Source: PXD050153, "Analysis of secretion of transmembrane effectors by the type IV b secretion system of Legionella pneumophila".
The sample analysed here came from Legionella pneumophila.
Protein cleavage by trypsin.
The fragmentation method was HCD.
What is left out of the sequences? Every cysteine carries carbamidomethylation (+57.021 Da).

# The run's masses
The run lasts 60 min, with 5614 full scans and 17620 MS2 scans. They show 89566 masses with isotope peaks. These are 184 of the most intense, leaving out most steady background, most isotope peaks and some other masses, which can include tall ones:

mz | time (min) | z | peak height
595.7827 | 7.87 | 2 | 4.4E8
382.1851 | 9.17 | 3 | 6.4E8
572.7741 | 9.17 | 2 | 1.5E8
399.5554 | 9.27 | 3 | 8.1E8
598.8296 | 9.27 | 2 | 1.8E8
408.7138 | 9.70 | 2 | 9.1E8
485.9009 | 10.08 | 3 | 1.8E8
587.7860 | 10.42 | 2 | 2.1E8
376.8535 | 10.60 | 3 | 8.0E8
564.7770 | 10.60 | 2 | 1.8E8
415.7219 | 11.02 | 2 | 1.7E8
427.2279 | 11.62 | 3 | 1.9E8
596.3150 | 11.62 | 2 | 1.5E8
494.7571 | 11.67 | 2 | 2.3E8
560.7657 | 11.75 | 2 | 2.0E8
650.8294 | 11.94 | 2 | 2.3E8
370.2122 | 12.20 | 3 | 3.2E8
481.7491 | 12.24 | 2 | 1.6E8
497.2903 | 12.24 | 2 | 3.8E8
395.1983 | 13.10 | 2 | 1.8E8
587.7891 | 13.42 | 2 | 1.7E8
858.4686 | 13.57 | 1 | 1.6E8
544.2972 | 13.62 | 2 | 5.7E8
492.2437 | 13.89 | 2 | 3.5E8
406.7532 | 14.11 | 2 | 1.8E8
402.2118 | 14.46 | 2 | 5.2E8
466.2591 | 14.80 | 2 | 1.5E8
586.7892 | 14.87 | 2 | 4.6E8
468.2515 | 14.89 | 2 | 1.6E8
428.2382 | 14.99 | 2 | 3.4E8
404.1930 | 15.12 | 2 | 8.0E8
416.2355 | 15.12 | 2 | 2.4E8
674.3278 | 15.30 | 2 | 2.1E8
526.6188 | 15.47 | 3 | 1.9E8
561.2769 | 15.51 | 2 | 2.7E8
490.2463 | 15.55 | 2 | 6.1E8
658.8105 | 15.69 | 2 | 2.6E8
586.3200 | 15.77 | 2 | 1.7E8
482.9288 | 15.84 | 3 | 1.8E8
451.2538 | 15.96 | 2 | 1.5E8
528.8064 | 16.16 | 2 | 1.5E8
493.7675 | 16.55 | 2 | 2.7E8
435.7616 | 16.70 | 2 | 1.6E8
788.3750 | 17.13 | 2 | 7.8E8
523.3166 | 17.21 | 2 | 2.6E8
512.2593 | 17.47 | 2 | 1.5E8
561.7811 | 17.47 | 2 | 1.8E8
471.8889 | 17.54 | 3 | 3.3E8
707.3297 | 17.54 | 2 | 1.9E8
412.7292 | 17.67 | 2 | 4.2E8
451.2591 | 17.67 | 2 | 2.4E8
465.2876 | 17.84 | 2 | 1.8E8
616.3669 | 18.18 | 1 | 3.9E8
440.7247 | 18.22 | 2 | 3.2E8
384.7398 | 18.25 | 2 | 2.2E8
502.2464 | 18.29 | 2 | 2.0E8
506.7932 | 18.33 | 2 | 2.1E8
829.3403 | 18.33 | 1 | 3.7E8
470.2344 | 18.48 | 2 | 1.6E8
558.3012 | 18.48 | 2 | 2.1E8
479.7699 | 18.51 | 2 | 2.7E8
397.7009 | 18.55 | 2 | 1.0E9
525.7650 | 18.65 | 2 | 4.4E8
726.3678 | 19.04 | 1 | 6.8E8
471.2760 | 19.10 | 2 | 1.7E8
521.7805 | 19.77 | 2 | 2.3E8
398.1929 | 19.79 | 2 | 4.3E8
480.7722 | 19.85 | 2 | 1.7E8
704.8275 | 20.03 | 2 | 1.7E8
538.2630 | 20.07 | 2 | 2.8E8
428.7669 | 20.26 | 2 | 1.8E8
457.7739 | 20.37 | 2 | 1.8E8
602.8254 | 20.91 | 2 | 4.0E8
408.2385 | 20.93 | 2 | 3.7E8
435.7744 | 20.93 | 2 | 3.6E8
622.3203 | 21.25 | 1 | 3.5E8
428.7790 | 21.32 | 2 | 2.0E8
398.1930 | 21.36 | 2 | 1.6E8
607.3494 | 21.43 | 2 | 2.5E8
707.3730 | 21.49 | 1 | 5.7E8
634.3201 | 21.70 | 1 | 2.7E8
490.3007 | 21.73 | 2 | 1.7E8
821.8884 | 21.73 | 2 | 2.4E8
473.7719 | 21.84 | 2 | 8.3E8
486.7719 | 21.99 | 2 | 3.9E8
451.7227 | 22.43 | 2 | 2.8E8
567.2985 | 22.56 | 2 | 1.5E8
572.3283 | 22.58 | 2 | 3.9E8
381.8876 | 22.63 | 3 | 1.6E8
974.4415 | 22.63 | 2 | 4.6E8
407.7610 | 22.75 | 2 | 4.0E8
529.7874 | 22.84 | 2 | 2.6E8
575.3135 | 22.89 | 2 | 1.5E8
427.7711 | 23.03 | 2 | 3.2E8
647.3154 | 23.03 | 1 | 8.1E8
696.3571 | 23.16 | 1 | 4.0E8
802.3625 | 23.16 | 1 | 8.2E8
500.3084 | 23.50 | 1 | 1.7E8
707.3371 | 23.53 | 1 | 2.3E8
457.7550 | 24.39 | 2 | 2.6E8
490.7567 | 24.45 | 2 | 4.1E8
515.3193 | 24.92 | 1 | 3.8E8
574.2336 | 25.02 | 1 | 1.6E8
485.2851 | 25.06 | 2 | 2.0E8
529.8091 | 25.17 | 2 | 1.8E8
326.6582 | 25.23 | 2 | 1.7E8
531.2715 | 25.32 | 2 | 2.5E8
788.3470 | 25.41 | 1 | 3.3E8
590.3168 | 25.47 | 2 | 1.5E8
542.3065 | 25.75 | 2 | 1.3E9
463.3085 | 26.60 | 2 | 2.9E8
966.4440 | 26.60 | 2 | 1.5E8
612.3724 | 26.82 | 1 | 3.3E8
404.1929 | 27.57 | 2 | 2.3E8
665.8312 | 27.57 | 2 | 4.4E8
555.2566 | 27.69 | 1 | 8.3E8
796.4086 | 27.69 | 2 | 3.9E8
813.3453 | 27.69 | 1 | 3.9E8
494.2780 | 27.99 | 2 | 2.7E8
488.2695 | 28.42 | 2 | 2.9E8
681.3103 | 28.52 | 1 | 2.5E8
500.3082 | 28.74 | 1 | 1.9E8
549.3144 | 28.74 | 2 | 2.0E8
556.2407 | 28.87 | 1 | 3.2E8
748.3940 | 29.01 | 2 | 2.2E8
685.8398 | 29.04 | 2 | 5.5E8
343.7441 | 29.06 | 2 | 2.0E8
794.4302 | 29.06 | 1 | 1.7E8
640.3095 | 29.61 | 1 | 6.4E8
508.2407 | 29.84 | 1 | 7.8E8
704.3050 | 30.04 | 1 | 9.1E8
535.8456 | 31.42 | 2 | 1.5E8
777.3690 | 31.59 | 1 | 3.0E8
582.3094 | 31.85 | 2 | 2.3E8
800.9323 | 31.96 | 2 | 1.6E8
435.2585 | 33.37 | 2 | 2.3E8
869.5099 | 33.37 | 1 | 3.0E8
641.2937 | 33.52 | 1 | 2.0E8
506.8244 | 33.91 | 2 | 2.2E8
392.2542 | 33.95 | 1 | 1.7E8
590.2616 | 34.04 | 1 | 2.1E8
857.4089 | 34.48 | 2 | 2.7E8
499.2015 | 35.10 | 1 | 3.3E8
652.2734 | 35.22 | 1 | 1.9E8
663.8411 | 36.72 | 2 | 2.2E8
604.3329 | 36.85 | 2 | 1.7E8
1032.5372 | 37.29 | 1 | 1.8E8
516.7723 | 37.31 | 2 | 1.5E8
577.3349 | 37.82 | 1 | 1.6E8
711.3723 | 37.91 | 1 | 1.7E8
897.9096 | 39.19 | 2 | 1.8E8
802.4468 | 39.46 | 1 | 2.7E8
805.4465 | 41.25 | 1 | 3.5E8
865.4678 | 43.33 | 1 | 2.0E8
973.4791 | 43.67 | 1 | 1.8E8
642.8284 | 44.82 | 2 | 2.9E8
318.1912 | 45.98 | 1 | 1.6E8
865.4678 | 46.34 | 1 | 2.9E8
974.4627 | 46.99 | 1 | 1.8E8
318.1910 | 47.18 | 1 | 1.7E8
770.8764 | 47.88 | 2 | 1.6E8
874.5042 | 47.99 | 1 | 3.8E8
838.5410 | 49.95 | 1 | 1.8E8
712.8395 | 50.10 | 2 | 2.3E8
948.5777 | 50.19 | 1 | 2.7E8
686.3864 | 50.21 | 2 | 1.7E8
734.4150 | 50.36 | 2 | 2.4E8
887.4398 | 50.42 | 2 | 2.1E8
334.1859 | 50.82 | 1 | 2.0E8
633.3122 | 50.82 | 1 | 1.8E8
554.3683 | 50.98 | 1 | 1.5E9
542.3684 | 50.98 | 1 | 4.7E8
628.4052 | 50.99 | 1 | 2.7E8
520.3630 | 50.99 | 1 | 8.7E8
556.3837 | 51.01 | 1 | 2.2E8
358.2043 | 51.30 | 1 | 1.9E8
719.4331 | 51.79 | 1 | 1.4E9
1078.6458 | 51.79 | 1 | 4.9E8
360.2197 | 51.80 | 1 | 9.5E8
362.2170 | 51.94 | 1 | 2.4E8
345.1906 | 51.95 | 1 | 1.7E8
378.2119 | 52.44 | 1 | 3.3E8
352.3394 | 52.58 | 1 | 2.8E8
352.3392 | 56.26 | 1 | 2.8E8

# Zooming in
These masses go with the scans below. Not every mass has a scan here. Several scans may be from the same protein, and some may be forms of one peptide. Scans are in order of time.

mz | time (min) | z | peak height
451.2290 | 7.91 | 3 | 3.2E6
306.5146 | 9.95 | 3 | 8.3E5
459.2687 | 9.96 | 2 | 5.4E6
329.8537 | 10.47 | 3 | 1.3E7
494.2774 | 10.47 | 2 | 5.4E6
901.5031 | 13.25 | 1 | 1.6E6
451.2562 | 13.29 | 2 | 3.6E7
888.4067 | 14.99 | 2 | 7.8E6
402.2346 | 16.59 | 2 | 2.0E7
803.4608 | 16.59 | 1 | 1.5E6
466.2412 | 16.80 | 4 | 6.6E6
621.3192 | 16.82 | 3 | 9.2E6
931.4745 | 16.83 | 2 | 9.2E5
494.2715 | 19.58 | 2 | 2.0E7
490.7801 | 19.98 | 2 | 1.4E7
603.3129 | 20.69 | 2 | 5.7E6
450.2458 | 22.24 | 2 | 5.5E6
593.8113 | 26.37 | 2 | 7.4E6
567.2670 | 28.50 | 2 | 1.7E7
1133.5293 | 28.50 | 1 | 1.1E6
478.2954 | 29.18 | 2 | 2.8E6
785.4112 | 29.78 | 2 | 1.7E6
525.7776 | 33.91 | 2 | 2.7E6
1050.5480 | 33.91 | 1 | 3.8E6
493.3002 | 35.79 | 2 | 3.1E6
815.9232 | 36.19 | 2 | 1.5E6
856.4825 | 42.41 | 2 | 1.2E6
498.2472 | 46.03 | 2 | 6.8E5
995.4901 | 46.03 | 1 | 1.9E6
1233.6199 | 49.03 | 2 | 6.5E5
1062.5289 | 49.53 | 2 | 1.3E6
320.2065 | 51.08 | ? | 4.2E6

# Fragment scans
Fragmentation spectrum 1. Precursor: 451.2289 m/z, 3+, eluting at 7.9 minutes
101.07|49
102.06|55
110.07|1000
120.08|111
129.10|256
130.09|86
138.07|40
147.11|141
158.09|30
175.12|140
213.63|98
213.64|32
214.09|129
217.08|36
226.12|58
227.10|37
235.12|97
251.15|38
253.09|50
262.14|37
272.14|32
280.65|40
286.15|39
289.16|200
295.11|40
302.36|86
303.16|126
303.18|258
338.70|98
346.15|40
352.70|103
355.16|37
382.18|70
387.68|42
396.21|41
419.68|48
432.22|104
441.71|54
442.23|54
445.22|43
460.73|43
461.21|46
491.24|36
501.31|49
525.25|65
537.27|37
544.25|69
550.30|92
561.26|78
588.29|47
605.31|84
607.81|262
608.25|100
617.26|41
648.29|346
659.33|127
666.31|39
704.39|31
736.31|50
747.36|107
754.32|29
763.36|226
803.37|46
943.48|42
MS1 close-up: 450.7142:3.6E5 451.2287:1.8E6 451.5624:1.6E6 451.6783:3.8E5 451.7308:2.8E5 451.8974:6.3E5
Fragment annotation: 175.12 y(1), 303.18 y(2), 432.22 y(3), 561.26 y(4), 648.29 y(5), 747.36 y(6), 943.48 y(8), 550.30 y(9)++, 607.81 y(10)++, 253.09 b(2), 605.31 b(5), 303.16 b(5)++, 704.39 b(6), 352.70 b(6)++, 396.21 b(7)++, 460.73 b(8)++, 525.25 b(9)++, 158.09 y(1)-NH3, 286.15 y(2)-NH3, 588.29 b(5)-NH3, 445.22 parent-H2O+++, 217.08 int SE, 272.14 int DR, 101.07 Q immonium, 102.06 E immonium, 110.07 H immonium
Putative peptide: HDRPVVSEEQR
Probability: 99%
From: Dot/Icm T4SS effector Lem21 (lem21, A0AAN5PZX5)

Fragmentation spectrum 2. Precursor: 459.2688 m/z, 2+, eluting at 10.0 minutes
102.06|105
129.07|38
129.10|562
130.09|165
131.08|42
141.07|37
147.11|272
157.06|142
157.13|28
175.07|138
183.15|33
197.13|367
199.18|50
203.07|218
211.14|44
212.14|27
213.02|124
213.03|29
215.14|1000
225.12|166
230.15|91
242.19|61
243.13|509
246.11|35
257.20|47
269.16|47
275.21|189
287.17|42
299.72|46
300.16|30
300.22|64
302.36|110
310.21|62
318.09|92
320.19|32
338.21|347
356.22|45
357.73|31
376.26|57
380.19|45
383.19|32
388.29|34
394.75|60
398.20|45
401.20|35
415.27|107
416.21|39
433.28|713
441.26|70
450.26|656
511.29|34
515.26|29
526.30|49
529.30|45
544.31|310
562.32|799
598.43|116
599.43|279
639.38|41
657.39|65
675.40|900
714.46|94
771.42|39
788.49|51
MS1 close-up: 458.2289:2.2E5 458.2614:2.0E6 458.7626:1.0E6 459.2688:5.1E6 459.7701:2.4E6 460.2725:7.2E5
Fragment annotation: 147.11 y(1), 275.21 y(2), 376.26 y(3), 433.28 y(4), 562.32 y(5), 675.40 y(6), 338.21 y(6)++, 788.49 y(7), 394.75 y(7)++, 243.13 b(2), 356.22 b(3), 771.42 b(7), 129.10 y(1)-H2O, 130.09 y(1)-NH3, 257.20 y(2)-H2O, 415.27 y(4)-H2O, 544.31 y(5)-H2O, 657.39 y(6)-H2O, 225.12 b(2)-H2O, 102.06 a(1), 215.14 a(2), 450.26 parent-H2O++, 212.14 int TK-H2O, 230.15 int TK, 269.16 int GTK-H2O, 287.17 int GTK, 300.16 int LEG, 401.20 int LEGT, 416.21 int EGTK
Putative peptide: ELLEGTKK
Probability: 99%
From: Carboxymuconolactone decarboxylase family protein (JBJ86_10360, A0AAN5NF55)

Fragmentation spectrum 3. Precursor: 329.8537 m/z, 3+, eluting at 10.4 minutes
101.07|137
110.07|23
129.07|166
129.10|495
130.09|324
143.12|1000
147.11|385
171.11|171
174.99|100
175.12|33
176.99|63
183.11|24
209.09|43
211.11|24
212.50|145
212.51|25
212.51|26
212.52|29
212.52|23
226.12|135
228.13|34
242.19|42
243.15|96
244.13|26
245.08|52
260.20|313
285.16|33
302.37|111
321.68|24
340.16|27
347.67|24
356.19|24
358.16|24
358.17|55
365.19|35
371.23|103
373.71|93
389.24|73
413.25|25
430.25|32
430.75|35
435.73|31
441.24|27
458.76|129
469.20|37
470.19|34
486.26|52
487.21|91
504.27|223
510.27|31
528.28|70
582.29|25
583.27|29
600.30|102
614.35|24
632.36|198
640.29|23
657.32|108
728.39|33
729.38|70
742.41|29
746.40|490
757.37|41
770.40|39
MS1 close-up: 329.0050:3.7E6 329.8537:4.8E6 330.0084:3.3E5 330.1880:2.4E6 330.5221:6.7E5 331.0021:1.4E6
Fragment annotation: 147.11 y(1), 260.20 y(2), 389.24 y(3), 504.27 y(4), 632.36 y(5), 746.40 y(6), 373.71 y(6)++, 430.25 y(7)++, 458.76 y(8)++, 129.07 b(2), 129.10 y(1)-H2O, 130.09 y(1)-NH3, 242.19 y(2)-H2O, 371.23 y(3)-H2O, 486.26 y(4)-H2O, 614.35 y(5)-H2O, 728.39 y(6)-H2O, 729.38 y(6)-NH3, 365.19 y(6)-NH3++, 582.29 b(6)-NH3, 101.07 a(2), 143.12 int GI-CO, 171.11 int GI, 228.13 int IN, 243.15 int NK, 244.13 int KD, 245.08 int DE, 285.16 int GIN, 358.16 int DEL, 358.17 int NKD, 413.25 int GINK, 487.21 int NKDE, 430.75 y(7)++ M+1
Putative peptide: AGINKDELK
Probability: 99%
From: Carboxymuconolactone decarboxylase family protein (JBJ86_10360, A0AAN5NF55)

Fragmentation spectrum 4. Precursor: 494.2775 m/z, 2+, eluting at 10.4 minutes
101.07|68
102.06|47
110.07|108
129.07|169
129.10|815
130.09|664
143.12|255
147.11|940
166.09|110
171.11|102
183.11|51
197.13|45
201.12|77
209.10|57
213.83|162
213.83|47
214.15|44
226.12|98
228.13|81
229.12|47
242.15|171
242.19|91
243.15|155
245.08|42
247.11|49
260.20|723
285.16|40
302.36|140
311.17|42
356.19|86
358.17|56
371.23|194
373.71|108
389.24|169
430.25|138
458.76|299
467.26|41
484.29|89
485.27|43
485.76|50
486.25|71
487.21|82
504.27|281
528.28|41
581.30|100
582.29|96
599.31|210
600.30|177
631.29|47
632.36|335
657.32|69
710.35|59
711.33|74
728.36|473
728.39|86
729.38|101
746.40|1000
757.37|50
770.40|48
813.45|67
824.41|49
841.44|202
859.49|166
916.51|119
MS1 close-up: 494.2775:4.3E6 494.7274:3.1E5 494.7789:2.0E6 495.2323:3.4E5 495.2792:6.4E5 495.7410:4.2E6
The same neutral mass as scan 3, at another charge and at about the same time. Recurring here: scan 3's y(2), y(3), y(4), y(5), y(6), y(6)++, y(7)++ and y(8)++.
Fragment annotation: 147.11 y(1), 260.20 y(2), 389.24 y(3), 504.27 y(4), 632.36 y(5), 746.40 y(6), 373.71 y(6)++, 859.49 y(7), 430.25 y(7)++, 916.51 y(8), 458.76 y(8)++, 129.07 b(2), 242.15 b(3), 356.19 b(4), 484.29 b(5), 599.31 b(6), 728.36 b(7), 841.44 b(8), 129.10 y(1)-H2O, 130.09 y(1)-NH3, 242.19 y(2)-H2O, 371.23 y(3)-H2O, 486.25 y(4)-H2O, 728.39 y(6)-H2O, 729.38 y(6)-NH3, 467.26 b(5)-NH3, 581.30 b(6)-H2O, 582.29 b(6)-NH3, 710.35 b(7)-H2O, 711.33 b(7)-NH3, 824.41 b(8)-NH3, 101.07 a(2), 214.15 a(3), 813.45 a(8), 485.27 parent-H2O++, 485.76 parent-NH3++, 143.12 int GI-CO, 171.11 int GI, 228.13 int IN, 243.15 int NK, 245.08 int DE, 285.16 int GIN, 358.17 int NKD, 487.21 int NKDE, 102.06 E immonium
Putative peptide: AGINKDELK
Probability: 99%
From: Carboxymuconolactone decarboxylase family protein (JBJ86_10360, A0AAN5NF55)

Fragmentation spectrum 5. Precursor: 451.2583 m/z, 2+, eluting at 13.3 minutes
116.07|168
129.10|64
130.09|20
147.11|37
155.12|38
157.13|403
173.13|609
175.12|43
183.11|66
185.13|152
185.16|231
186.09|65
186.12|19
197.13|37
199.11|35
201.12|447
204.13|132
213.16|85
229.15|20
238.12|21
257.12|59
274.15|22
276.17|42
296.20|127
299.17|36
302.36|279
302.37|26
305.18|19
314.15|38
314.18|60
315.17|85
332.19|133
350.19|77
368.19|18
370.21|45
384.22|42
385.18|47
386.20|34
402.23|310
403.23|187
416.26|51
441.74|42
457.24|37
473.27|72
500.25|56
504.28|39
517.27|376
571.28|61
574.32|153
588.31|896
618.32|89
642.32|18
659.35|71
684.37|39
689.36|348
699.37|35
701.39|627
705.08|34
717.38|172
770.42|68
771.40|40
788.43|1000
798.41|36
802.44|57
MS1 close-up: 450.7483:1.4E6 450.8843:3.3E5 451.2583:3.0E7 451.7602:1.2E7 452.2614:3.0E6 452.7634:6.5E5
Fragment annotation: 147.11 y(1), 204.13 y(2), 332.19 y(3), 403.23 y(4), 517.27 y(5), 588.31 y(6), 701.39 y(7), 788.43 y(8), 201.12 b(2), 129.10 y(1)-H2O, 130.09 y(1)-NH3, 186.12 y(2)-H2O, 314.18 y(3)-H2O, 315.17 y(3)-NH3, 386.20 y(4)-NH3, 500.25 y(5)-NH3, 571.28 y(6)-NH3, 684.37 y(7)-NH3, 770.42 y(8)-H2O, 771.40 y(8)-NH3, 183.11 b(2)-H2O, 296.20 b(3)-H2O, 173.13 a(2), 157.13 int IA-CO, 185.13 int IA, 186.09 int AN, 257.12 int ANA, 299.17 int IAN, 314.15 int NAQ, 370.21 int IANA, 385.18 int ANAQ
Putative peptide: ISIANAQGK
Probability: 99%
From: Carboxymuconolactone decarboxylase family protein (JBJ86_10360, A0AAN5NF55)

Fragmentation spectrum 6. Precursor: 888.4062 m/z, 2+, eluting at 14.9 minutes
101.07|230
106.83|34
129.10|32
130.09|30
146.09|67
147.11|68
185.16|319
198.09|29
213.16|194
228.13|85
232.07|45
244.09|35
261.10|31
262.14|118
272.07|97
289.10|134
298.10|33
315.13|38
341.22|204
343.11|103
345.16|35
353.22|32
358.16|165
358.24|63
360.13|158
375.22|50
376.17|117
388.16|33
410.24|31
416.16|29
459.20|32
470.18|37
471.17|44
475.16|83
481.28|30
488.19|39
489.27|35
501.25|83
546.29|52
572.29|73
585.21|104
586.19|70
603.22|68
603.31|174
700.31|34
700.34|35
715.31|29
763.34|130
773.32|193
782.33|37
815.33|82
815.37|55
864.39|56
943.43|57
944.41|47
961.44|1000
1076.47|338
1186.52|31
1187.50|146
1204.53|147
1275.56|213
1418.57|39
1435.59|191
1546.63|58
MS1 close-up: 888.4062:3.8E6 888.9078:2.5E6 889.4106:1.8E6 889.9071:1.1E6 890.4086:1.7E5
Fragment annotation: 147.11 y(1), 262.14 y(2), 375.22 y(3), 489.27 y(4), 546.29 y(5), 603.31 y(6), 763.34 y(7), 864.39 y(8), 961.44 y(9), 1076.47 y(10), 1204.53 y(11), 1275.56 y(12), 1435.59 y(13), 782.33 y(14)++, 213.16 b(2), 341.22 b(3), 501.25 b(4), 572.29 b(5), 700.34 b(6), 815.37 b(7), 129.10 y(1)-H2O, 130.09 y(1)-NH3, 943.43 y(9)-H2O, 944.41 y(9)-NH3, 1186.52 y(11)-H2O, 1187.50 y(11)-NH3, 1418.57 y(13)-NH3, 1546.63 y(14)-NH3, 773.32 y(14)-H2O++, 185.16 a(2), 228.13 int VQ, 232.07 int CA, 244.09 int QD, 261.10 int QC-CO, 289.10 int QC, 315.13 int AQD, 360.13 int QCA, 388.16 int VQC, 416.16 int PTCG, 459.20 int VQCA, 475.16 int CAQD, 488.19 int QCAQ, 101.07 Q immonium
Putative peptide: IVQCAQDPTCGGNLDK
Probability: 99%
From: peptidoglycan lytic exotransglycosylase (JBJ86_00200, A0AAN5PDT8)

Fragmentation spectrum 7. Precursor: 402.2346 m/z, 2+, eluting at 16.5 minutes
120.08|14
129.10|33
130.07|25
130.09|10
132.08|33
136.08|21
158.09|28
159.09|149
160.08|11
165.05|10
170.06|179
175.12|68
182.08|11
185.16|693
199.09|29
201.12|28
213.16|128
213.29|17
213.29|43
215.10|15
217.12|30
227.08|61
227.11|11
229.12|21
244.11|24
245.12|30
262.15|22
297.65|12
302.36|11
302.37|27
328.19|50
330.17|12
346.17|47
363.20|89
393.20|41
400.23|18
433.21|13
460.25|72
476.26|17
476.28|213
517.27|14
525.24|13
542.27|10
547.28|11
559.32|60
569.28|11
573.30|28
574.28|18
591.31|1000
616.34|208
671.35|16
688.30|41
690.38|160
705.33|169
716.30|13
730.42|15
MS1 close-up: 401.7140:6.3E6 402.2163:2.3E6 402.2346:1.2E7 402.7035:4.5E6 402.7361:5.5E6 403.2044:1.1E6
Fragment annotation: 175.12 y(1), 262.15 y(2), 363.20 y(3), 476.28 y(4), 591.31 y(5), 690.38 y(6), 213.16 b(2), 328.19 b(3), 158.09 y(1)-NH3, 245.12 y(2)-NH3, 346.17 y(3)-NH3, 573.30 y(5)-H2O, 574.28 y(5)-NH3, 185.16 a(2), 201.12 int DI-CO, 215.10 int VD, 229.12 int DI, 330.17 int DIT
Putative peptide: LVDITSR
Probability: 98%
From: peptidoglycan lytic exotransglycosylase (JBJ86_00200, A0AAN5PDT8)

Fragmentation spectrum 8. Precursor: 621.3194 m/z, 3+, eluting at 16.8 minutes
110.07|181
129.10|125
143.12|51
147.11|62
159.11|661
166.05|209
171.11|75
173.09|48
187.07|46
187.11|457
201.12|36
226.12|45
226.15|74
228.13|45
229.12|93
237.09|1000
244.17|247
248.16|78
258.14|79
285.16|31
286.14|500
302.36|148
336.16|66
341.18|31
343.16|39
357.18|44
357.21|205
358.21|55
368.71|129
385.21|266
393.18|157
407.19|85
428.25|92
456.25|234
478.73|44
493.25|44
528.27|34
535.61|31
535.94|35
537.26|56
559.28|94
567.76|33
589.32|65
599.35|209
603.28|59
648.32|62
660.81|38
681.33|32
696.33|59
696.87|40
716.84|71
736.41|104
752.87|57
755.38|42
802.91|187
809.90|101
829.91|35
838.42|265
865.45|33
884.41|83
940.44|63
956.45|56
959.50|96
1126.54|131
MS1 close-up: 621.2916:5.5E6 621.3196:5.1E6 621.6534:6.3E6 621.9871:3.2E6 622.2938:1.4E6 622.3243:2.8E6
Fragment annotation: 147.11 y(1), 244.17 y(2), 358.21 y(3), 599.35 y(6), 736.41 y(7), 368.71 y(7)++, 865.45 y(8), 696.87 y(12)++, 802.91 y(14)++, 535.61 y(14)+++, 838.42 y(15)++, 559.28 y(15)+++, 187.11 b(2), 258.14 b(3), 884.41 b(8), 1126.54 b(10), 660.81 b(12)++, 696.33 b(13)++, 752.87 b(14)++, 809.90 b(15)++, 129.10 y(1)-H2O, 226.15 y(2)-H2O, 341.18 y(3)-NH3, 829.91 y(15)-NH3++, 159.11 a(2), 143.12 int VA-CO, 171.11 int VA, 228.13 int LN, 110.07 H immonium, 535.94 y(14)+++ M+1
Putative peptide: SVAPDREEIEHGALNPK
Probability: 99%
From: peptidoglycan lytic exotransglycosylase (JBJ86_00200, A0AAN5PDT8)

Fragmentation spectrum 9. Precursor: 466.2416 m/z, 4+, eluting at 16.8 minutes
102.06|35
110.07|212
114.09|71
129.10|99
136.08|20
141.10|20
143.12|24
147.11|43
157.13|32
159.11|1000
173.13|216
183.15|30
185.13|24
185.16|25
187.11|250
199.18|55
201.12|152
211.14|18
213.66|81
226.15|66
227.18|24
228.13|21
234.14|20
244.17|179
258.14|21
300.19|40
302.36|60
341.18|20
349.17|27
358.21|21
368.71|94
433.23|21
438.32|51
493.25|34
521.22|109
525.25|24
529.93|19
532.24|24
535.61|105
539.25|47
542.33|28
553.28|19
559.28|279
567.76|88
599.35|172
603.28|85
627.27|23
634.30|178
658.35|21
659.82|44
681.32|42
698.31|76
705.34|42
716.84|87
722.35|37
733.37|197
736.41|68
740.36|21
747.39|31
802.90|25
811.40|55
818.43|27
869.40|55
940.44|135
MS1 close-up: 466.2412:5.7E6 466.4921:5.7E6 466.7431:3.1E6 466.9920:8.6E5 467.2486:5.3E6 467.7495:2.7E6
Same neutral mass as scan 8, in a different charge state and at about the same time. Shared peaks include that scan's y(2), y(3), y(6), y(7), y(7)++, y(14)++, y(14)+++ and y(15)+++.
Fragment annotation: 147.11 y(1), 244.17 y(2), 358.21 y(3), 542.33 y(5), 599.35 y(6), 736.41 y(7), 368.71 y(7)++, 433.23 y(8)++, 802.90 y(14)++, 535.61 y(14)+++, 559.28 y(15)+++, 187.11 b(2), 258.14 b(3), 129.10 y(1)-H2O, 226.15 y(2)-H2O, 341.18 y(3)-NH3, 159.11 a(2), 157.13 int AL-CO, 185.13 int AL, 228.13 int LN, 627.27 int PDREE, 740.36 int PDREEI, 102.06 E immonium, 110.07 H immonium
Putative peptide: SVAPDREEIEHGALNPK
Probability: 99%
From: peptidoglycan lytic exotransglycosylase (JBJ86_00200, A0AAN5PDT8)

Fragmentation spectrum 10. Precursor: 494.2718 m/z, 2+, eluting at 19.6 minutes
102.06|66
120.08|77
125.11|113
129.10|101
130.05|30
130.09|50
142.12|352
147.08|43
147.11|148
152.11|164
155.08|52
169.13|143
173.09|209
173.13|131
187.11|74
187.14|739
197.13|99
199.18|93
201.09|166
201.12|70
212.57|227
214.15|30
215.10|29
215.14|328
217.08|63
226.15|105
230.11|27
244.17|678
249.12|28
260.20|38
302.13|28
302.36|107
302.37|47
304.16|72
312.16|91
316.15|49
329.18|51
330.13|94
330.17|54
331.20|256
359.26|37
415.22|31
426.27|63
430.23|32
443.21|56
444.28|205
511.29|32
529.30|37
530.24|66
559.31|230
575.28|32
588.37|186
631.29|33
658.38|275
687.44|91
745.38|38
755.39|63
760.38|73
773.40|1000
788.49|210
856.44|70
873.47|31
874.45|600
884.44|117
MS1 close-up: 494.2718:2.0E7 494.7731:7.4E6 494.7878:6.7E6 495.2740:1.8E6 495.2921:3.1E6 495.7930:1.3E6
Fragment annotation: 147.11 y(1), 244.17 y(2), 444.28 y(4), 559.31 y(5), 874.45 y(8), 201.12 b(2), 316.15 b(3), 631.29 b(6), 129.10 y(1)-H2O, 130.09 y(1)-NH3, 226.15 y(2)-H2O, 426.27 y(4)-H2O, 856.44 y(8)-H2O, 173.13 a(2)
Putative peptide: LSDLDSIPK
Probability: 99%
From: SidH (Q6RCQ4)

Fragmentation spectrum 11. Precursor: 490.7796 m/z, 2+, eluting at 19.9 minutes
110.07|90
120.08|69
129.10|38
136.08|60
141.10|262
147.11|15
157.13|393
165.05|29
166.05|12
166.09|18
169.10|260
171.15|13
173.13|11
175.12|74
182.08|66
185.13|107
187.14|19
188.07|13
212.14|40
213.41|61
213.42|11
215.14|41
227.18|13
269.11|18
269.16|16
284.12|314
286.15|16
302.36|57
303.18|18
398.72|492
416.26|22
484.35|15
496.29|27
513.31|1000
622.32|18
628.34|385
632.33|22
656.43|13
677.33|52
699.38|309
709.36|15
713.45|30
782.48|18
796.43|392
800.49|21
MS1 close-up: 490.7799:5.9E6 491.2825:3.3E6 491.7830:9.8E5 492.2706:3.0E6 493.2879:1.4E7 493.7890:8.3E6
Fragment annotation: 175.12 y(1), 303.18 y(2), 416.26 y(3), 513.31 y(4), 628.34 y(5), 699.38 y(6), 796.43 y(7), 398.72 y(7)++, 185.13 b(2), 286.15 y(2)-NH3, 496.29 y(4)-NH3, 157.13 a(2), 141.10 int PA-CO, 169.10 int PA, 284.12 int PAD, 622.32 int PADPIQ
Putative peptide: ALPADPIQR
Probability: 99%
From: peptidoglycan lytic exotransglycosylase (JBJ86_00200, A0AAN5PDT8)

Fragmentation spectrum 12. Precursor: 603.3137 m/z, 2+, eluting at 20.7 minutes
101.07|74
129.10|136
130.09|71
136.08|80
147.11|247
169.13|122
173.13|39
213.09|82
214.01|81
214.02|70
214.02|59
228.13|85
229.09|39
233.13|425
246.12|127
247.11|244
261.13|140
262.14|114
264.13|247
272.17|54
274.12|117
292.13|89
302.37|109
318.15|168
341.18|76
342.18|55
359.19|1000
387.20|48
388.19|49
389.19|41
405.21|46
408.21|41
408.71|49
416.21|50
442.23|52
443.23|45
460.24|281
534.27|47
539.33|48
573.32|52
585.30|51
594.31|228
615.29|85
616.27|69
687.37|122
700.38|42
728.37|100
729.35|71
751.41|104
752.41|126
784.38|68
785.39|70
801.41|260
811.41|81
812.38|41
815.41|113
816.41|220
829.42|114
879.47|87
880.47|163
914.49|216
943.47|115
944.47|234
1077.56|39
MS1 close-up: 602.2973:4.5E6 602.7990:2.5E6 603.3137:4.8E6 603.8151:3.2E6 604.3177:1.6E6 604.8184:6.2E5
Fragment annotation: 147.11 y(1), 262.14 y(2), 359.19 y(3), 460.24 y(4), 573.32 y(5), 687.37 y(6), 801.41 y(7), 914.49 y(8), 1077.56 y(9), 292.13 b(2), 405.21 b(3), 129.10 y(1)-H2O, 130.09 y(1)-NH3, 341.18 y(3)-H2O, 442.23 y(4)-H2O, 784.38 y(7)-NH3, 274.12 b(2)-H2O, 387.20 b(3)-H2O, 388.19 b(3)-NH3, 615.29 b(5)-H2O, 616.27 b(5)-NH3, 728.37 b(6)-H2O, 729.35 b(6)-NH3, 829.42 b(7)-H2O, 101.07 a(1), 264.13 a(2), 594.31 parent-H2O++, 213.09 int PD, 228.13 int LN, 229.09 int NN, 342.18 int LNN, 443.23 int NNLT, 136.08 Y immonium
Putative peptide: QYLNNLTPDK
Probability: 99%
From: peptidoglycan lytic exotransglycosylase (JBJ86_00200, A0AAN5PDT8)

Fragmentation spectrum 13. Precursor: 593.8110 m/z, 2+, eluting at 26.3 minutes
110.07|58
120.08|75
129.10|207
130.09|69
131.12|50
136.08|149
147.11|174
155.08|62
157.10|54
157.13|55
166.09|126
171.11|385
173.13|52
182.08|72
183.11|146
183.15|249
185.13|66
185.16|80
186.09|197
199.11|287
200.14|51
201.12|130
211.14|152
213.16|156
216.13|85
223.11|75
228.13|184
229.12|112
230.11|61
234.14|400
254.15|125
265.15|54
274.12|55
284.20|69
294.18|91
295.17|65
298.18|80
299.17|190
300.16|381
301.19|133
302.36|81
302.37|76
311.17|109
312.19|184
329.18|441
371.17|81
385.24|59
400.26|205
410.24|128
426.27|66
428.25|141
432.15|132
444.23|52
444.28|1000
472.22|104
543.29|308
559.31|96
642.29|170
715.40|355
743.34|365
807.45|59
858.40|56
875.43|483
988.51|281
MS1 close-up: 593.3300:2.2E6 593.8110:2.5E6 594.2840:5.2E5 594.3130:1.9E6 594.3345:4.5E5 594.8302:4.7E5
Fragment annotation: 147.11 y(1), 234.14 y(2), 444.28 y(4), 559.31 y(5), 715.40 y(7), 875.43 y(8), 988.51 y(9), 543.29 y(10)++, 199.11 b(2), 312.19 b(3), 472.22 b(4), 743.34 b(7), 129.10 y(1)-H2O, 130.09 y(1)-NH3, 216.13 y(2)-H2O, 426.27 y(4)-H2O, 858.40 y(8)-NH3, 294.18 b(3)-H2O, 171.11 a(2), 284.20 a(3), 444.23 a(4), 157.10 int GV, 173.13 int LS-CO, 183.11 int LS-H2O, 183.15 int PL-CO, 201.12 int LS, 211.14 int PL, 274.12 int LC, 298.18 int PLS, 371.17 int PLC, 432.15 int CGVD, 642.29 int PLCGVD
Putative peptide: TPLCGVDPLSK
Probability: 99%
From: peptidoglycan lytic exotransglycosylase (JBJ86_00200, A0AAN5PDT8)

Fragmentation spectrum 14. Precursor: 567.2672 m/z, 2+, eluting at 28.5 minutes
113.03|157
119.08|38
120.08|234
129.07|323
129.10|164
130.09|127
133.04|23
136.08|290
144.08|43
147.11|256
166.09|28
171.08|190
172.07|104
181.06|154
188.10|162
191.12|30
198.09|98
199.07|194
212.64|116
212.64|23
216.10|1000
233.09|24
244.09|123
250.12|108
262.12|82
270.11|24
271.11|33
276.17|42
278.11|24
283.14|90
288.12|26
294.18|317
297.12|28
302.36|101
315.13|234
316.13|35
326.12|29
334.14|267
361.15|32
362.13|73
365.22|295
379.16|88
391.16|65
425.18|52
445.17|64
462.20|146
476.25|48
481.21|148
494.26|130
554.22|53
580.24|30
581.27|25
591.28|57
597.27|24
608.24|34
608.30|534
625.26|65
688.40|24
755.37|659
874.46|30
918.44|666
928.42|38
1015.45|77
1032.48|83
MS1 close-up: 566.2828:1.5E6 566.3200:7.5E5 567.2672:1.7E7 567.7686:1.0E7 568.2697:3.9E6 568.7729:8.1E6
Fragment annotation: 147.11 y(1), 294.18 y(2), 365.22 y(3), 494.26 y(4), 608.30 y(5), 755.37 y(6), 918.44 y(7), 1032.48 y(8), 216.10 b(2), 379.16 b(3), 129.10 y(1)-H2O, 130.09 y(1)-NH3, 276.17 y(2)-H2O, 476.25 y(4)-H2O, 591.28 y(5)-NH3, 1015.45 y(8)-NH3, 198.09 b(2)-H2O, 199.07 b(2)-NH3, 361.15 b(3)-H2O, 362.13 b(3)-NH3, 188.10 a(2), 244.09 int NE, 250.12 int NY-CO, 262.12 int FN, 278.11 int NY, 297.12 int NEA-H2O, 315.13 int NEA, 391.16 int FNE, 425.18 int NYF, 462.20 int FNEA, 554.22 int YFNE, 120.08 F immonium, 136.08 Y immonium
Putative peptide: TNYFNEAFK
Probability: 99%
From: Carboxymuconolactone decarboxylase family protein (JBJ86_10360, A0AAN5NF55)

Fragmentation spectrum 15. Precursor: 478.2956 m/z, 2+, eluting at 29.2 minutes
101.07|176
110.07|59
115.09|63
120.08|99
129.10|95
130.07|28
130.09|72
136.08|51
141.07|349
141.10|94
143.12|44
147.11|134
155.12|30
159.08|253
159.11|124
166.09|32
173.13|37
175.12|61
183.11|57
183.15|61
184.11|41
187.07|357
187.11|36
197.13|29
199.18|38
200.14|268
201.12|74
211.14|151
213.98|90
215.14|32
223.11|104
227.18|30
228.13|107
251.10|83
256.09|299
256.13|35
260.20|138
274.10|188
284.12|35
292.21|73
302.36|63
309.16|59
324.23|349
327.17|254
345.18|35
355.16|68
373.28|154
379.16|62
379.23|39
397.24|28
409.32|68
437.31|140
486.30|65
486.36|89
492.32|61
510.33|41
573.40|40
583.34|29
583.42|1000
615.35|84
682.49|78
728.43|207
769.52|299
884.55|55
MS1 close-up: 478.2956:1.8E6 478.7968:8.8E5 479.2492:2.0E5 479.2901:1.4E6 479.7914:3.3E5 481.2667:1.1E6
Fragment annotation: 147.11 y(1), 260.20 y(2), 373.28 y(3), 486.36 y(4), 583.42 y(5), 292.21 y(5)++, 682.49 y(6), 769.52 y(7), 884.55 y(8), 187.07 b(2), 274.10 b(3), 129.10 y(1)-H2O, 130.09 y(1)-NH3, 256.09 b(3)-H2O, 355.16 b(4)-H2O, 159.08 a(2), 159.11 int SV-CO, 183.15 int PI-CO, 187.11 int SV, 197.13 int VP, 199.18 int IL-CO, 211.14 int PI, 227.18 int IL, 324.23 int PIL, 397.24 int SVPI, 437.31 int PILI
Putative peptide: ADSVPILIK
Probability: 99%
From: Dot/Icm T4SS effector Lem21 (lem21, A0AAN5PZX5)

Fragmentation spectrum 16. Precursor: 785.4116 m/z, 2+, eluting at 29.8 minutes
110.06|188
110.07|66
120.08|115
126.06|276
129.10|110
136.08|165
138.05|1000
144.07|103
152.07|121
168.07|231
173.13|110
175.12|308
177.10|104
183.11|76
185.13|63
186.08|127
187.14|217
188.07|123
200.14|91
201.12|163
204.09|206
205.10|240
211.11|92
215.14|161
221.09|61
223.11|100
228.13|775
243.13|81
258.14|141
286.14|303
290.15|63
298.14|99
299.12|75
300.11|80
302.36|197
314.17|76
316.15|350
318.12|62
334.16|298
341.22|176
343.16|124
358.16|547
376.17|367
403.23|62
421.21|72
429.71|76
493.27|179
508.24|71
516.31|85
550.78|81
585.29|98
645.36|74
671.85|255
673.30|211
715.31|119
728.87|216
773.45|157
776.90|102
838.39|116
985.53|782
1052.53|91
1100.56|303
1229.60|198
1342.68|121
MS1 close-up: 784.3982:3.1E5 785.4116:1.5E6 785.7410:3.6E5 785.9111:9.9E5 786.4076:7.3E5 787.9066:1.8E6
Fragment annotation: 175.12 y(1), 290.15 y(2), 403.23 y(3), 516.31 y(4), 645.36 y(5), 773.45 y(6), 985.53 y(8), 493.27 y(8)++, 1100.56 y(9), 550.78 y(9)++, 1229.60 y(10), 1342.68 y(11), 671.85 y(11)++, 728.87 y(12)++, 228.13 b(2), 341.22 b(3), 585.29 b(5), 211.11 b(2)-NH3, 200.14 a(2), 776.90 parent-NH3++, 358.16 int LED
Putative peptide: LNLEDPDKELLDR
Probability: 99%
From: Dot/Icm T4SS effector Lem21 (lem21, A0AAN5PZX5)

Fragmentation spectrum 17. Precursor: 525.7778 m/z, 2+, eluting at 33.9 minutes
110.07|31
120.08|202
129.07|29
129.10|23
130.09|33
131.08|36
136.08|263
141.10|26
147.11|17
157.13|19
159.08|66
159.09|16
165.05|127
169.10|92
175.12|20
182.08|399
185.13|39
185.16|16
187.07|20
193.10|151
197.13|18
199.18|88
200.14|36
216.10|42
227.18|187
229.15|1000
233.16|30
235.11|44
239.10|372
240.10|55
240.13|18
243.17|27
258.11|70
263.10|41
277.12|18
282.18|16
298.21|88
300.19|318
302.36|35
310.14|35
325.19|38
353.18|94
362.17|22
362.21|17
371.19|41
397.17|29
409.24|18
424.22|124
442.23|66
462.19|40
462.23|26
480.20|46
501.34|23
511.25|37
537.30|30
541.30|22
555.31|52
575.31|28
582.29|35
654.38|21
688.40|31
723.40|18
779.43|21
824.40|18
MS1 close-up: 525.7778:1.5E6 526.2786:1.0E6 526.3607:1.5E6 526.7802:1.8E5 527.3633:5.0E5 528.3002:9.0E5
Fragment annotation: 182.08 y(1), 239.10 y(2), 310.14 y(3), 397.17 y(4), 258.11 b(2), 371.19 b(3), 442.23 b(4), 555.31 b(5), 654.38 b(6), 240.10 b(2)-H2O, 353.18 b(3)-H2O, 424.22 b(4)-H2O, 537.30 b(5)-H2O, 723.40 b(7)-H2O, 216.10 int SAG, 282.18 int LVS-H2O, 298.21 int IAL, 300.19 int LVS, 136.08 Y immonium
Putative peptide: EQIALVSAGY
Probability: 99%
From: Carboxymuconolactone decarboxylase family protein (JBJ86_10360, A0AAN5NF55)

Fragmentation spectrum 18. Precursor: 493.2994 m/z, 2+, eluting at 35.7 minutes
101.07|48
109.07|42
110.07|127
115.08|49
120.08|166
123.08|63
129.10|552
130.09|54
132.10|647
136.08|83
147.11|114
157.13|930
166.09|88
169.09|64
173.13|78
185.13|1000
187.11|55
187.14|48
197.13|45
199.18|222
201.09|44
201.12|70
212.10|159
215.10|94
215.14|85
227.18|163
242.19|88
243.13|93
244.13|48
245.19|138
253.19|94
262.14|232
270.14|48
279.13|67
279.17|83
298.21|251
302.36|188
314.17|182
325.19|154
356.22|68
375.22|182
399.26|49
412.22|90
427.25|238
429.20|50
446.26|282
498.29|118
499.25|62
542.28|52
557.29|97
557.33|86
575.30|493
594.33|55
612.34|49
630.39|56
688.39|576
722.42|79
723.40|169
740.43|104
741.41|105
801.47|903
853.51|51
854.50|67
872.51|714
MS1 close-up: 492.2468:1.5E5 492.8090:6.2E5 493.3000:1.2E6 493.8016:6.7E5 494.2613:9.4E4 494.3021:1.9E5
Fragment annotation: 147.11 y(1), 262.14 y(2), 375.22 y(3), 446.26 y(4), 575.30 y(5), 688.39 y(6), 801.47 y(7), 872.51 y(8), 185.13 b(2), 298.21 b(3), 129.10 y(1)-H2O, 130.09 y(1)-NH3, 244.13 y(2)-H2O, 557.29 y(5)-H2O, 854.50 y(8)-H2O, 157.13 a(2), 199.18 int LL-CO, 201.09 int EA, 215.14 int LE-CO, 227.18 int LL, 243.13 int LE, 314.17 int LEA, 356.22 int LLE, 427.25 int ALLE, 429.20 int EAID
Putative peptide: IALLEAIDK
Probability: 99%
From: Metalloprotease TldD (tldD, A0AAN5PG15)

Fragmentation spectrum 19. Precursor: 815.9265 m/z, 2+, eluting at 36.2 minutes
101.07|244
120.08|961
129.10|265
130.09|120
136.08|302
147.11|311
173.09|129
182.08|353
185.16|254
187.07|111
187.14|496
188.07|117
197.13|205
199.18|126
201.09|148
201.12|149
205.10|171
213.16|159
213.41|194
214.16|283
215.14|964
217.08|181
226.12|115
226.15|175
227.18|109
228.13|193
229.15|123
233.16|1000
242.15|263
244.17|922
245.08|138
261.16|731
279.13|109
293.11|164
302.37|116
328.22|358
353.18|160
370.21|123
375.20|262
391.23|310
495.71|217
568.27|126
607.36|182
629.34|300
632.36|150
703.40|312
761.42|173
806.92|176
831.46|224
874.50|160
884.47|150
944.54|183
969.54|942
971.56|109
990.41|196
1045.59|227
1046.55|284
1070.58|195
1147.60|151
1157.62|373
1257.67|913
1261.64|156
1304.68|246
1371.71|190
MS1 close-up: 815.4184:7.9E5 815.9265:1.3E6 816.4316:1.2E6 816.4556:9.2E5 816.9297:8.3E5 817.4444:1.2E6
Fragment annotation: 147.11 y(1), 244.17 y(2), 391.23 y(3), 761.42 y(7), 874.50 y(8), 1046.55 y(10), 1147.60 y(11), 1261.64 y(12), 242.15 b(2), 370.21 b(3), 129.10 y(1)-H2O, 130.09 y(1)-NH3, 226.15 y(2)-H2O, 353.18 b(3)-NH3, 568.27 b(5)-NH3, 101.07 a(1), 214.16 a(2), 806.92 parent-H2O++, 120.08 F immonium
Putative peptide: QLQNTGDLGEALFPK
Probability: 99%
From: Dot/Icm T4SS effector Lem21 (lem21, A0AAN5PZX5)

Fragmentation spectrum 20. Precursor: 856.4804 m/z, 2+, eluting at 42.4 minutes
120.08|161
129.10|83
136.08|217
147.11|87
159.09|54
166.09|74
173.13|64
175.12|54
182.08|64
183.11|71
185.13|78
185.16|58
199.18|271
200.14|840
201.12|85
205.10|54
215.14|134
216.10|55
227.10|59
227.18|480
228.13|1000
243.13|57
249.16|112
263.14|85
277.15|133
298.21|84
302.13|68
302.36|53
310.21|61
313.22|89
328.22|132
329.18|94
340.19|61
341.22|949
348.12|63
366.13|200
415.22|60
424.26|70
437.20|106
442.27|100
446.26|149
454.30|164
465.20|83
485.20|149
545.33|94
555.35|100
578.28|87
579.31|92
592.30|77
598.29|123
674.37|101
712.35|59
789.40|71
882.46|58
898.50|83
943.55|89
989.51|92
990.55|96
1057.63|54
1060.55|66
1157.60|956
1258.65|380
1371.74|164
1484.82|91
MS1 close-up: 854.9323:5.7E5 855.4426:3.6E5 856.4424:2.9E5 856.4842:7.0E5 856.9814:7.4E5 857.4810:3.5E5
Fragment annotation: 147.11 y(1), 446.26 y(4), 545.33 y(5), 674.37 y(6), 789.40 y(7), 989.51 y(9), 1060.55 y(10), 1157.60 y(11), 579.31 y(11)++, 1258.65 y(12), 1371.74 y(13), 1484.82 y(14), 228.13 b(2), 341.22 b(3), 454.30 b(4), 555.35 b(5), 129.10 y(1)-H2O, 200.14 a(2), 313.22 a(3), 173.13 int SL-CO, 183.11 int SL-H2O, 199.18 int IL-CO, 201.12 int SL, 215.14 int LT, 227.18 int IL, 243.13 int IE, 310.21 int LLT-H2O, 328.22 int LLT
Putative peptide: NILLTPASLDEVGIEK
Probability: 99%
From: Metalloprotease TldD (tldD, A0AAN5PG15)

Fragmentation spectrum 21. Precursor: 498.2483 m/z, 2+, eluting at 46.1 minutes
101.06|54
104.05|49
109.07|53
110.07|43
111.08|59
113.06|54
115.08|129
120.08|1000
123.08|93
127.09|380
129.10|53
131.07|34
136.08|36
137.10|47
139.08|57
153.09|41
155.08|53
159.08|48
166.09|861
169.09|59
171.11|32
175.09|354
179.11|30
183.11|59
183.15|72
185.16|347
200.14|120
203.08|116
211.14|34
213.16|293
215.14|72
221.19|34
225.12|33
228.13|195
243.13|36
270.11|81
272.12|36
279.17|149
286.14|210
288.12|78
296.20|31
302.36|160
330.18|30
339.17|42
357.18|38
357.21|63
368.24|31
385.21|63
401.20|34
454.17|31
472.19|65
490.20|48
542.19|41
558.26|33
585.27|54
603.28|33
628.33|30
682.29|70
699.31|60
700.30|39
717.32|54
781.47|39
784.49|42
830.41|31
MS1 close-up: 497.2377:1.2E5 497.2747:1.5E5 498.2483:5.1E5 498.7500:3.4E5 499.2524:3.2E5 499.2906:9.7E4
Fragment annotation: 166.09 y(1), 279.17 y(2), 203.08 b(2), 490.20 b(5), 603.28 b(6), 717.32 b(7), 830.41 b(8), 472.19 b(5)-H2O, 585.27 b(6)-H2O, 699.31 b(7)-H2O, 700.30 b(7)-NH3, 175.09 a(2), 159.08 int GT, 200.14 int LN-CO, 215.14 int EL-CO, 225.12 int EL-H2O, 228.13 int LN, 243.13 int EL, 270.11 int GTE-H2O, 288.12 int GTE, 339.17 int ELN-H2O, 357.18 int ELN, 401.20 int GTEL, 104.05 M immonium, 120.08 F immonium
Putative peptide: AMGTELNLF
Probability: 99%
From: Carboxymuconolactone decarboxylase family protein (JBJ86_10360, A0AAN5NF55)

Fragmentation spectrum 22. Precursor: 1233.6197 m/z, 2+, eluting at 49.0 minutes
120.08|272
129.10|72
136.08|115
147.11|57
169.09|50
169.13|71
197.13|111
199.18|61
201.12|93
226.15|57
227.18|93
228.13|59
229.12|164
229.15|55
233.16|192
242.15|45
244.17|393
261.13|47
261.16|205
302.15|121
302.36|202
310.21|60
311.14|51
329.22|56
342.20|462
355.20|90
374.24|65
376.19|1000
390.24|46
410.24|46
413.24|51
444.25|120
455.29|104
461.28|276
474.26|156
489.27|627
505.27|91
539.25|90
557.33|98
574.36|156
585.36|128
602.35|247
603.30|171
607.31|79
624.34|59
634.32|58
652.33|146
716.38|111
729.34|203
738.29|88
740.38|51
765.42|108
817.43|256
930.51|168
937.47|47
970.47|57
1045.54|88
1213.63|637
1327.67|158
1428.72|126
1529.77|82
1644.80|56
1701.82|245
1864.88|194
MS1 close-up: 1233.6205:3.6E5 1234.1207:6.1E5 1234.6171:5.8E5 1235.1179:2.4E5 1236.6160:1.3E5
Fragment annotation: 147.11 y(1), 244.17 y(2), 474.26 y(4), 603.30 y(5), 716.38 y(6), 817.43 y(7), 930.51 y(8), 1045.54 y(9), 1213.63 y(11), 1327.67 y(12), 1428.72 y(13), 1529.77 y(14), 1644.80 y(15), 1701.82 y(16), 1864.88 y(17), 261.16 b(2), 376.19 b(3), 489.27 b(4), 602.35 b(5), 765.42 b(6), 937.47 b(8), 129.10 y(1)-H2O, 226.15 y(2)-H2O, 355.20 y(3)-H2O, 233.16 a(2), 461.28 a(4), 574.36 a(5), 199.18 int LL-CO, 201.12 int LD-CO, 227.18 int LL, 229.12 int LD, 342.20 int LDL, 390.24 int LLY, 455.29 int LDLL, 505.27 int DLLY, 120.08 F immonium, 136.08 Y immonium
Putative peptide: FLDLLYGDTTNPADITLETEPK
Probability: 99%
From: Dot/Icm T4SS effector Lem21 (lem21, A0AAN5PZX5)

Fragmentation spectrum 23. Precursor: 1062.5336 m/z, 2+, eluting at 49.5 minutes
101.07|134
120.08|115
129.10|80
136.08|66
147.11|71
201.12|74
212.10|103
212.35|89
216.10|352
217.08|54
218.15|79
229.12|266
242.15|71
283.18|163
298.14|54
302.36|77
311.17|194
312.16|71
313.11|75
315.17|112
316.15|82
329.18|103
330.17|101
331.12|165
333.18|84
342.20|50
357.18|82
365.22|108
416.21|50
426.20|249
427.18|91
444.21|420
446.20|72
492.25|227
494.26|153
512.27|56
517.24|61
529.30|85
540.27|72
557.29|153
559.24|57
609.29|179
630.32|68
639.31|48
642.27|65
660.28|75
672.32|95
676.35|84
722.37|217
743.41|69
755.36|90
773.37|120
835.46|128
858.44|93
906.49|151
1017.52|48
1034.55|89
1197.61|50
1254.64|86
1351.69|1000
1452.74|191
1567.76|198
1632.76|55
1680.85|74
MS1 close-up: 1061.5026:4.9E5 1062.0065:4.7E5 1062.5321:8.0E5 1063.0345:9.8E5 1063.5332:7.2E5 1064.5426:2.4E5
Fragment annotation: 147.11 y(1), 218.15 y(2), 365.22 y(3), 494.26 y(4), 609.29 y(5), 722.37 y(6), 835.46 y(7), 906.49 y(8), 1034.55 y(9), 1197.61 y(10), 1254.64 y(11), 1351.69 y(12), 676.35 y(12)++, 1452.74 y(13), 1567.76 y(14), 1680.85 y(15), 229.12 b(2), 316.15 b(3), 444.21 b(4), 557.29 b(5), 672.32 b(6), 773.37 b(7), 129.10 y(1)-H2O, 1017.52 y(9)-NH3, 298.14 b(3)-H2O, 426.20 b(4)-H2O, 427.18 b(4)-NH3, 540.27 b(5)-NH3, 755.36 b(7)-H2O, 201.12 a(2), 416.21 a(4), 529.30 a(5), 216.10 int SQ, 217.08 int DT, 242.15 int QL, 311.17 int SQL-H2O, 312.16 int LDT-H2O, 313.11 int DSQ-H2O, 329.18 int SQL, 330.17 int LDT, 331.12 int DSQ, 342.20 int LLD, 357.18 int QLD, 446.20 int PGYQ, 517.24 int PGYQA, 630.32 int PGYQAL, 101.07 Q immonium, 120.08 F immonium, 136.08 Y immonium
Putative peptide: LDSQLDTPGYQALLDEFAK
Probability: 99%
From: Dot/Icm T4SS effector Lem21 (lem21, A0AAN5PZX5)

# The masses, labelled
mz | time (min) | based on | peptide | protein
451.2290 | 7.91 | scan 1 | HDRPVVSEEQR | lem21
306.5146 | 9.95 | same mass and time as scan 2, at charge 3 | ELLEGTKK | Carboxymuconolactone decarboxylase family protein (A0AAN5NF55)
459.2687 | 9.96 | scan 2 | ELLEGTKK | Carboxymuconolactone decarboxylase family protein (A0AAN5NF55)
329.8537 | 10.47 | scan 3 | AGINKDELK | Carboxymuconolactone decarboxylase family protein (A0AAN5NF55)
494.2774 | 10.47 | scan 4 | AGINKDELK | Carboxymuconolactone decarboxylase family protein (A0AAN5NF55)
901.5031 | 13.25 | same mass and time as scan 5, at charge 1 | ISIANAQGK | Carboxymuconolactone decarboxylase family protein (A0AAN5NF55)
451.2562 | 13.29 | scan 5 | ISIANAQGK | Carboxymuconolactone decarboxylase family protein (A0AAN5NF55)
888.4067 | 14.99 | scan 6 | IVQCAQDPTCGGNLDK | peptidoglycan lytic exotransglycosylase (A0AAN5PDT8)
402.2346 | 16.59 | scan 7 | LVDITSR | peptidoglycan lytic exotransglycosylase (A0AAN5PDT8)
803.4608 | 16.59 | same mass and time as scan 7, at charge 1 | LVDITSR | peptidoglycan lytic exotransglycosylase (A0AAN5PDT8)
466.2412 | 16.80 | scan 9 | SVAPDREEIEHGALNPK | peptidoglycan lytic exotransglycosylase (A0AAN5PDT8)
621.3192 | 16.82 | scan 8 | SVAPDREEIEHGALNPK | peptidoglycan lytic exotransglycosylase (A0AAN5PDT8)
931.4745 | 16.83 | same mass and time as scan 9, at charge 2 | SVAPDREEIEHGALNPK | peptidoglycan lytic exotransglycosylase (A0AAN5PDT8)
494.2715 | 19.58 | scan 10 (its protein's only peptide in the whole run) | LSDLDSIPK | SidH (Q6RCQ4) (rests on one peptide)
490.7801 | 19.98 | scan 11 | ALPADPIQR | peptidoglycan lytic exotransglycosylase (A0AAN5PDT8)
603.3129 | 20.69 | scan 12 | QYLNNLTPDK | peptidoglycan lytic exotransglycosylase (A0AAN5PDT8)
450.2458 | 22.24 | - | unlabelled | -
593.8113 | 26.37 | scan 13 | TPLCGVDPLSK | peptidoglycan lytic exotransglycosylase (A0AAN5PDT8)
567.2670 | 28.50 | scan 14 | TNYFNEAFK | Carboxymuconolactone decarboxylase family protein (A0AAN5NF55)
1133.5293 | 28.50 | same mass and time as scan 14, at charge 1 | TNYFNEAFK | Carboxymuconolactone decarboxylase family protein (A0AAN5NF55)
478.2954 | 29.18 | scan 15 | ADSVPILIK | lem21
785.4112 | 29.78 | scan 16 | LNLEDPDKELLDR | lem21
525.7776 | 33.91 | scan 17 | EQIALVSAGY | Carboxymuconolactone decarboxylase family protein (A0AAN5NF55)
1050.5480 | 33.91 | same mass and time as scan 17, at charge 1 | EQIALVSAGY | Carboxymuconolactone decarboxylase family protein (A0AAN5NF55)
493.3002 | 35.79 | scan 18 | IALLEAIDK | tldD
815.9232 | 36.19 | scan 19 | QLQNTGDLGEALFPK | lem21
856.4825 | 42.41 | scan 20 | NILLTPASLDEVGIEK | tldD
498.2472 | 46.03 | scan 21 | AMGTELNLF | Carboxymuconolactone decarboxylase family protein (A0AAN5NF55)
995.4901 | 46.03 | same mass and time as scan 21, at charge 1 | AMGTELNLF | Carboxymuconolactone decarboxylase family protein (A0AAN5NF55)
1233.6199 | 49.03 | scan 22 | FLDLLYGDTTNPADITLETEPK | lem21
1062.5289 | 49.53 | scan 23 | LDSQLDTPGYQALLDEFAK | lem21
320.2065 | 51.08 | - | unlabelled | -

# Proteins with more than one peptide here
- Scans 1, 15, 16, 19, 22 and 23: 6 peptides of Dot/Icm T4SS effector Lem21 (lem21, A0AAN5PZX5). These scans cover residues 31-49, 121-135, 348-360, 419-427, 449-470 and 611-621 of its 744 residues.
- Scans 2, 3, 4, 5, 14, 17 and 21: 6 peptides of Carboxymuconolactone decarboxylase family protein (JBJ86_10360, A0AAN5NF55). These scans cover residues 7-15, 18-34, 65-74, 91-99 and 159-167 of its 184 residues.
- Scans 6, 7, 8, 9, 11, 12 and 13: 6 peptides of peptidoglycan lytic exotransglycosylase (JBJ86_00200, A0AAN5PDT8). These scans cover residues 20-28, 35-41, 204-214, 229-245, 293-308 and 344-353 of its 457 residues.
- Scans 18 and 20: 2 peptides of Metalloprotease TldD (tldD, A0AAN5PG15). These scans cover residues 10-25 and 137-145 of its 480 residues.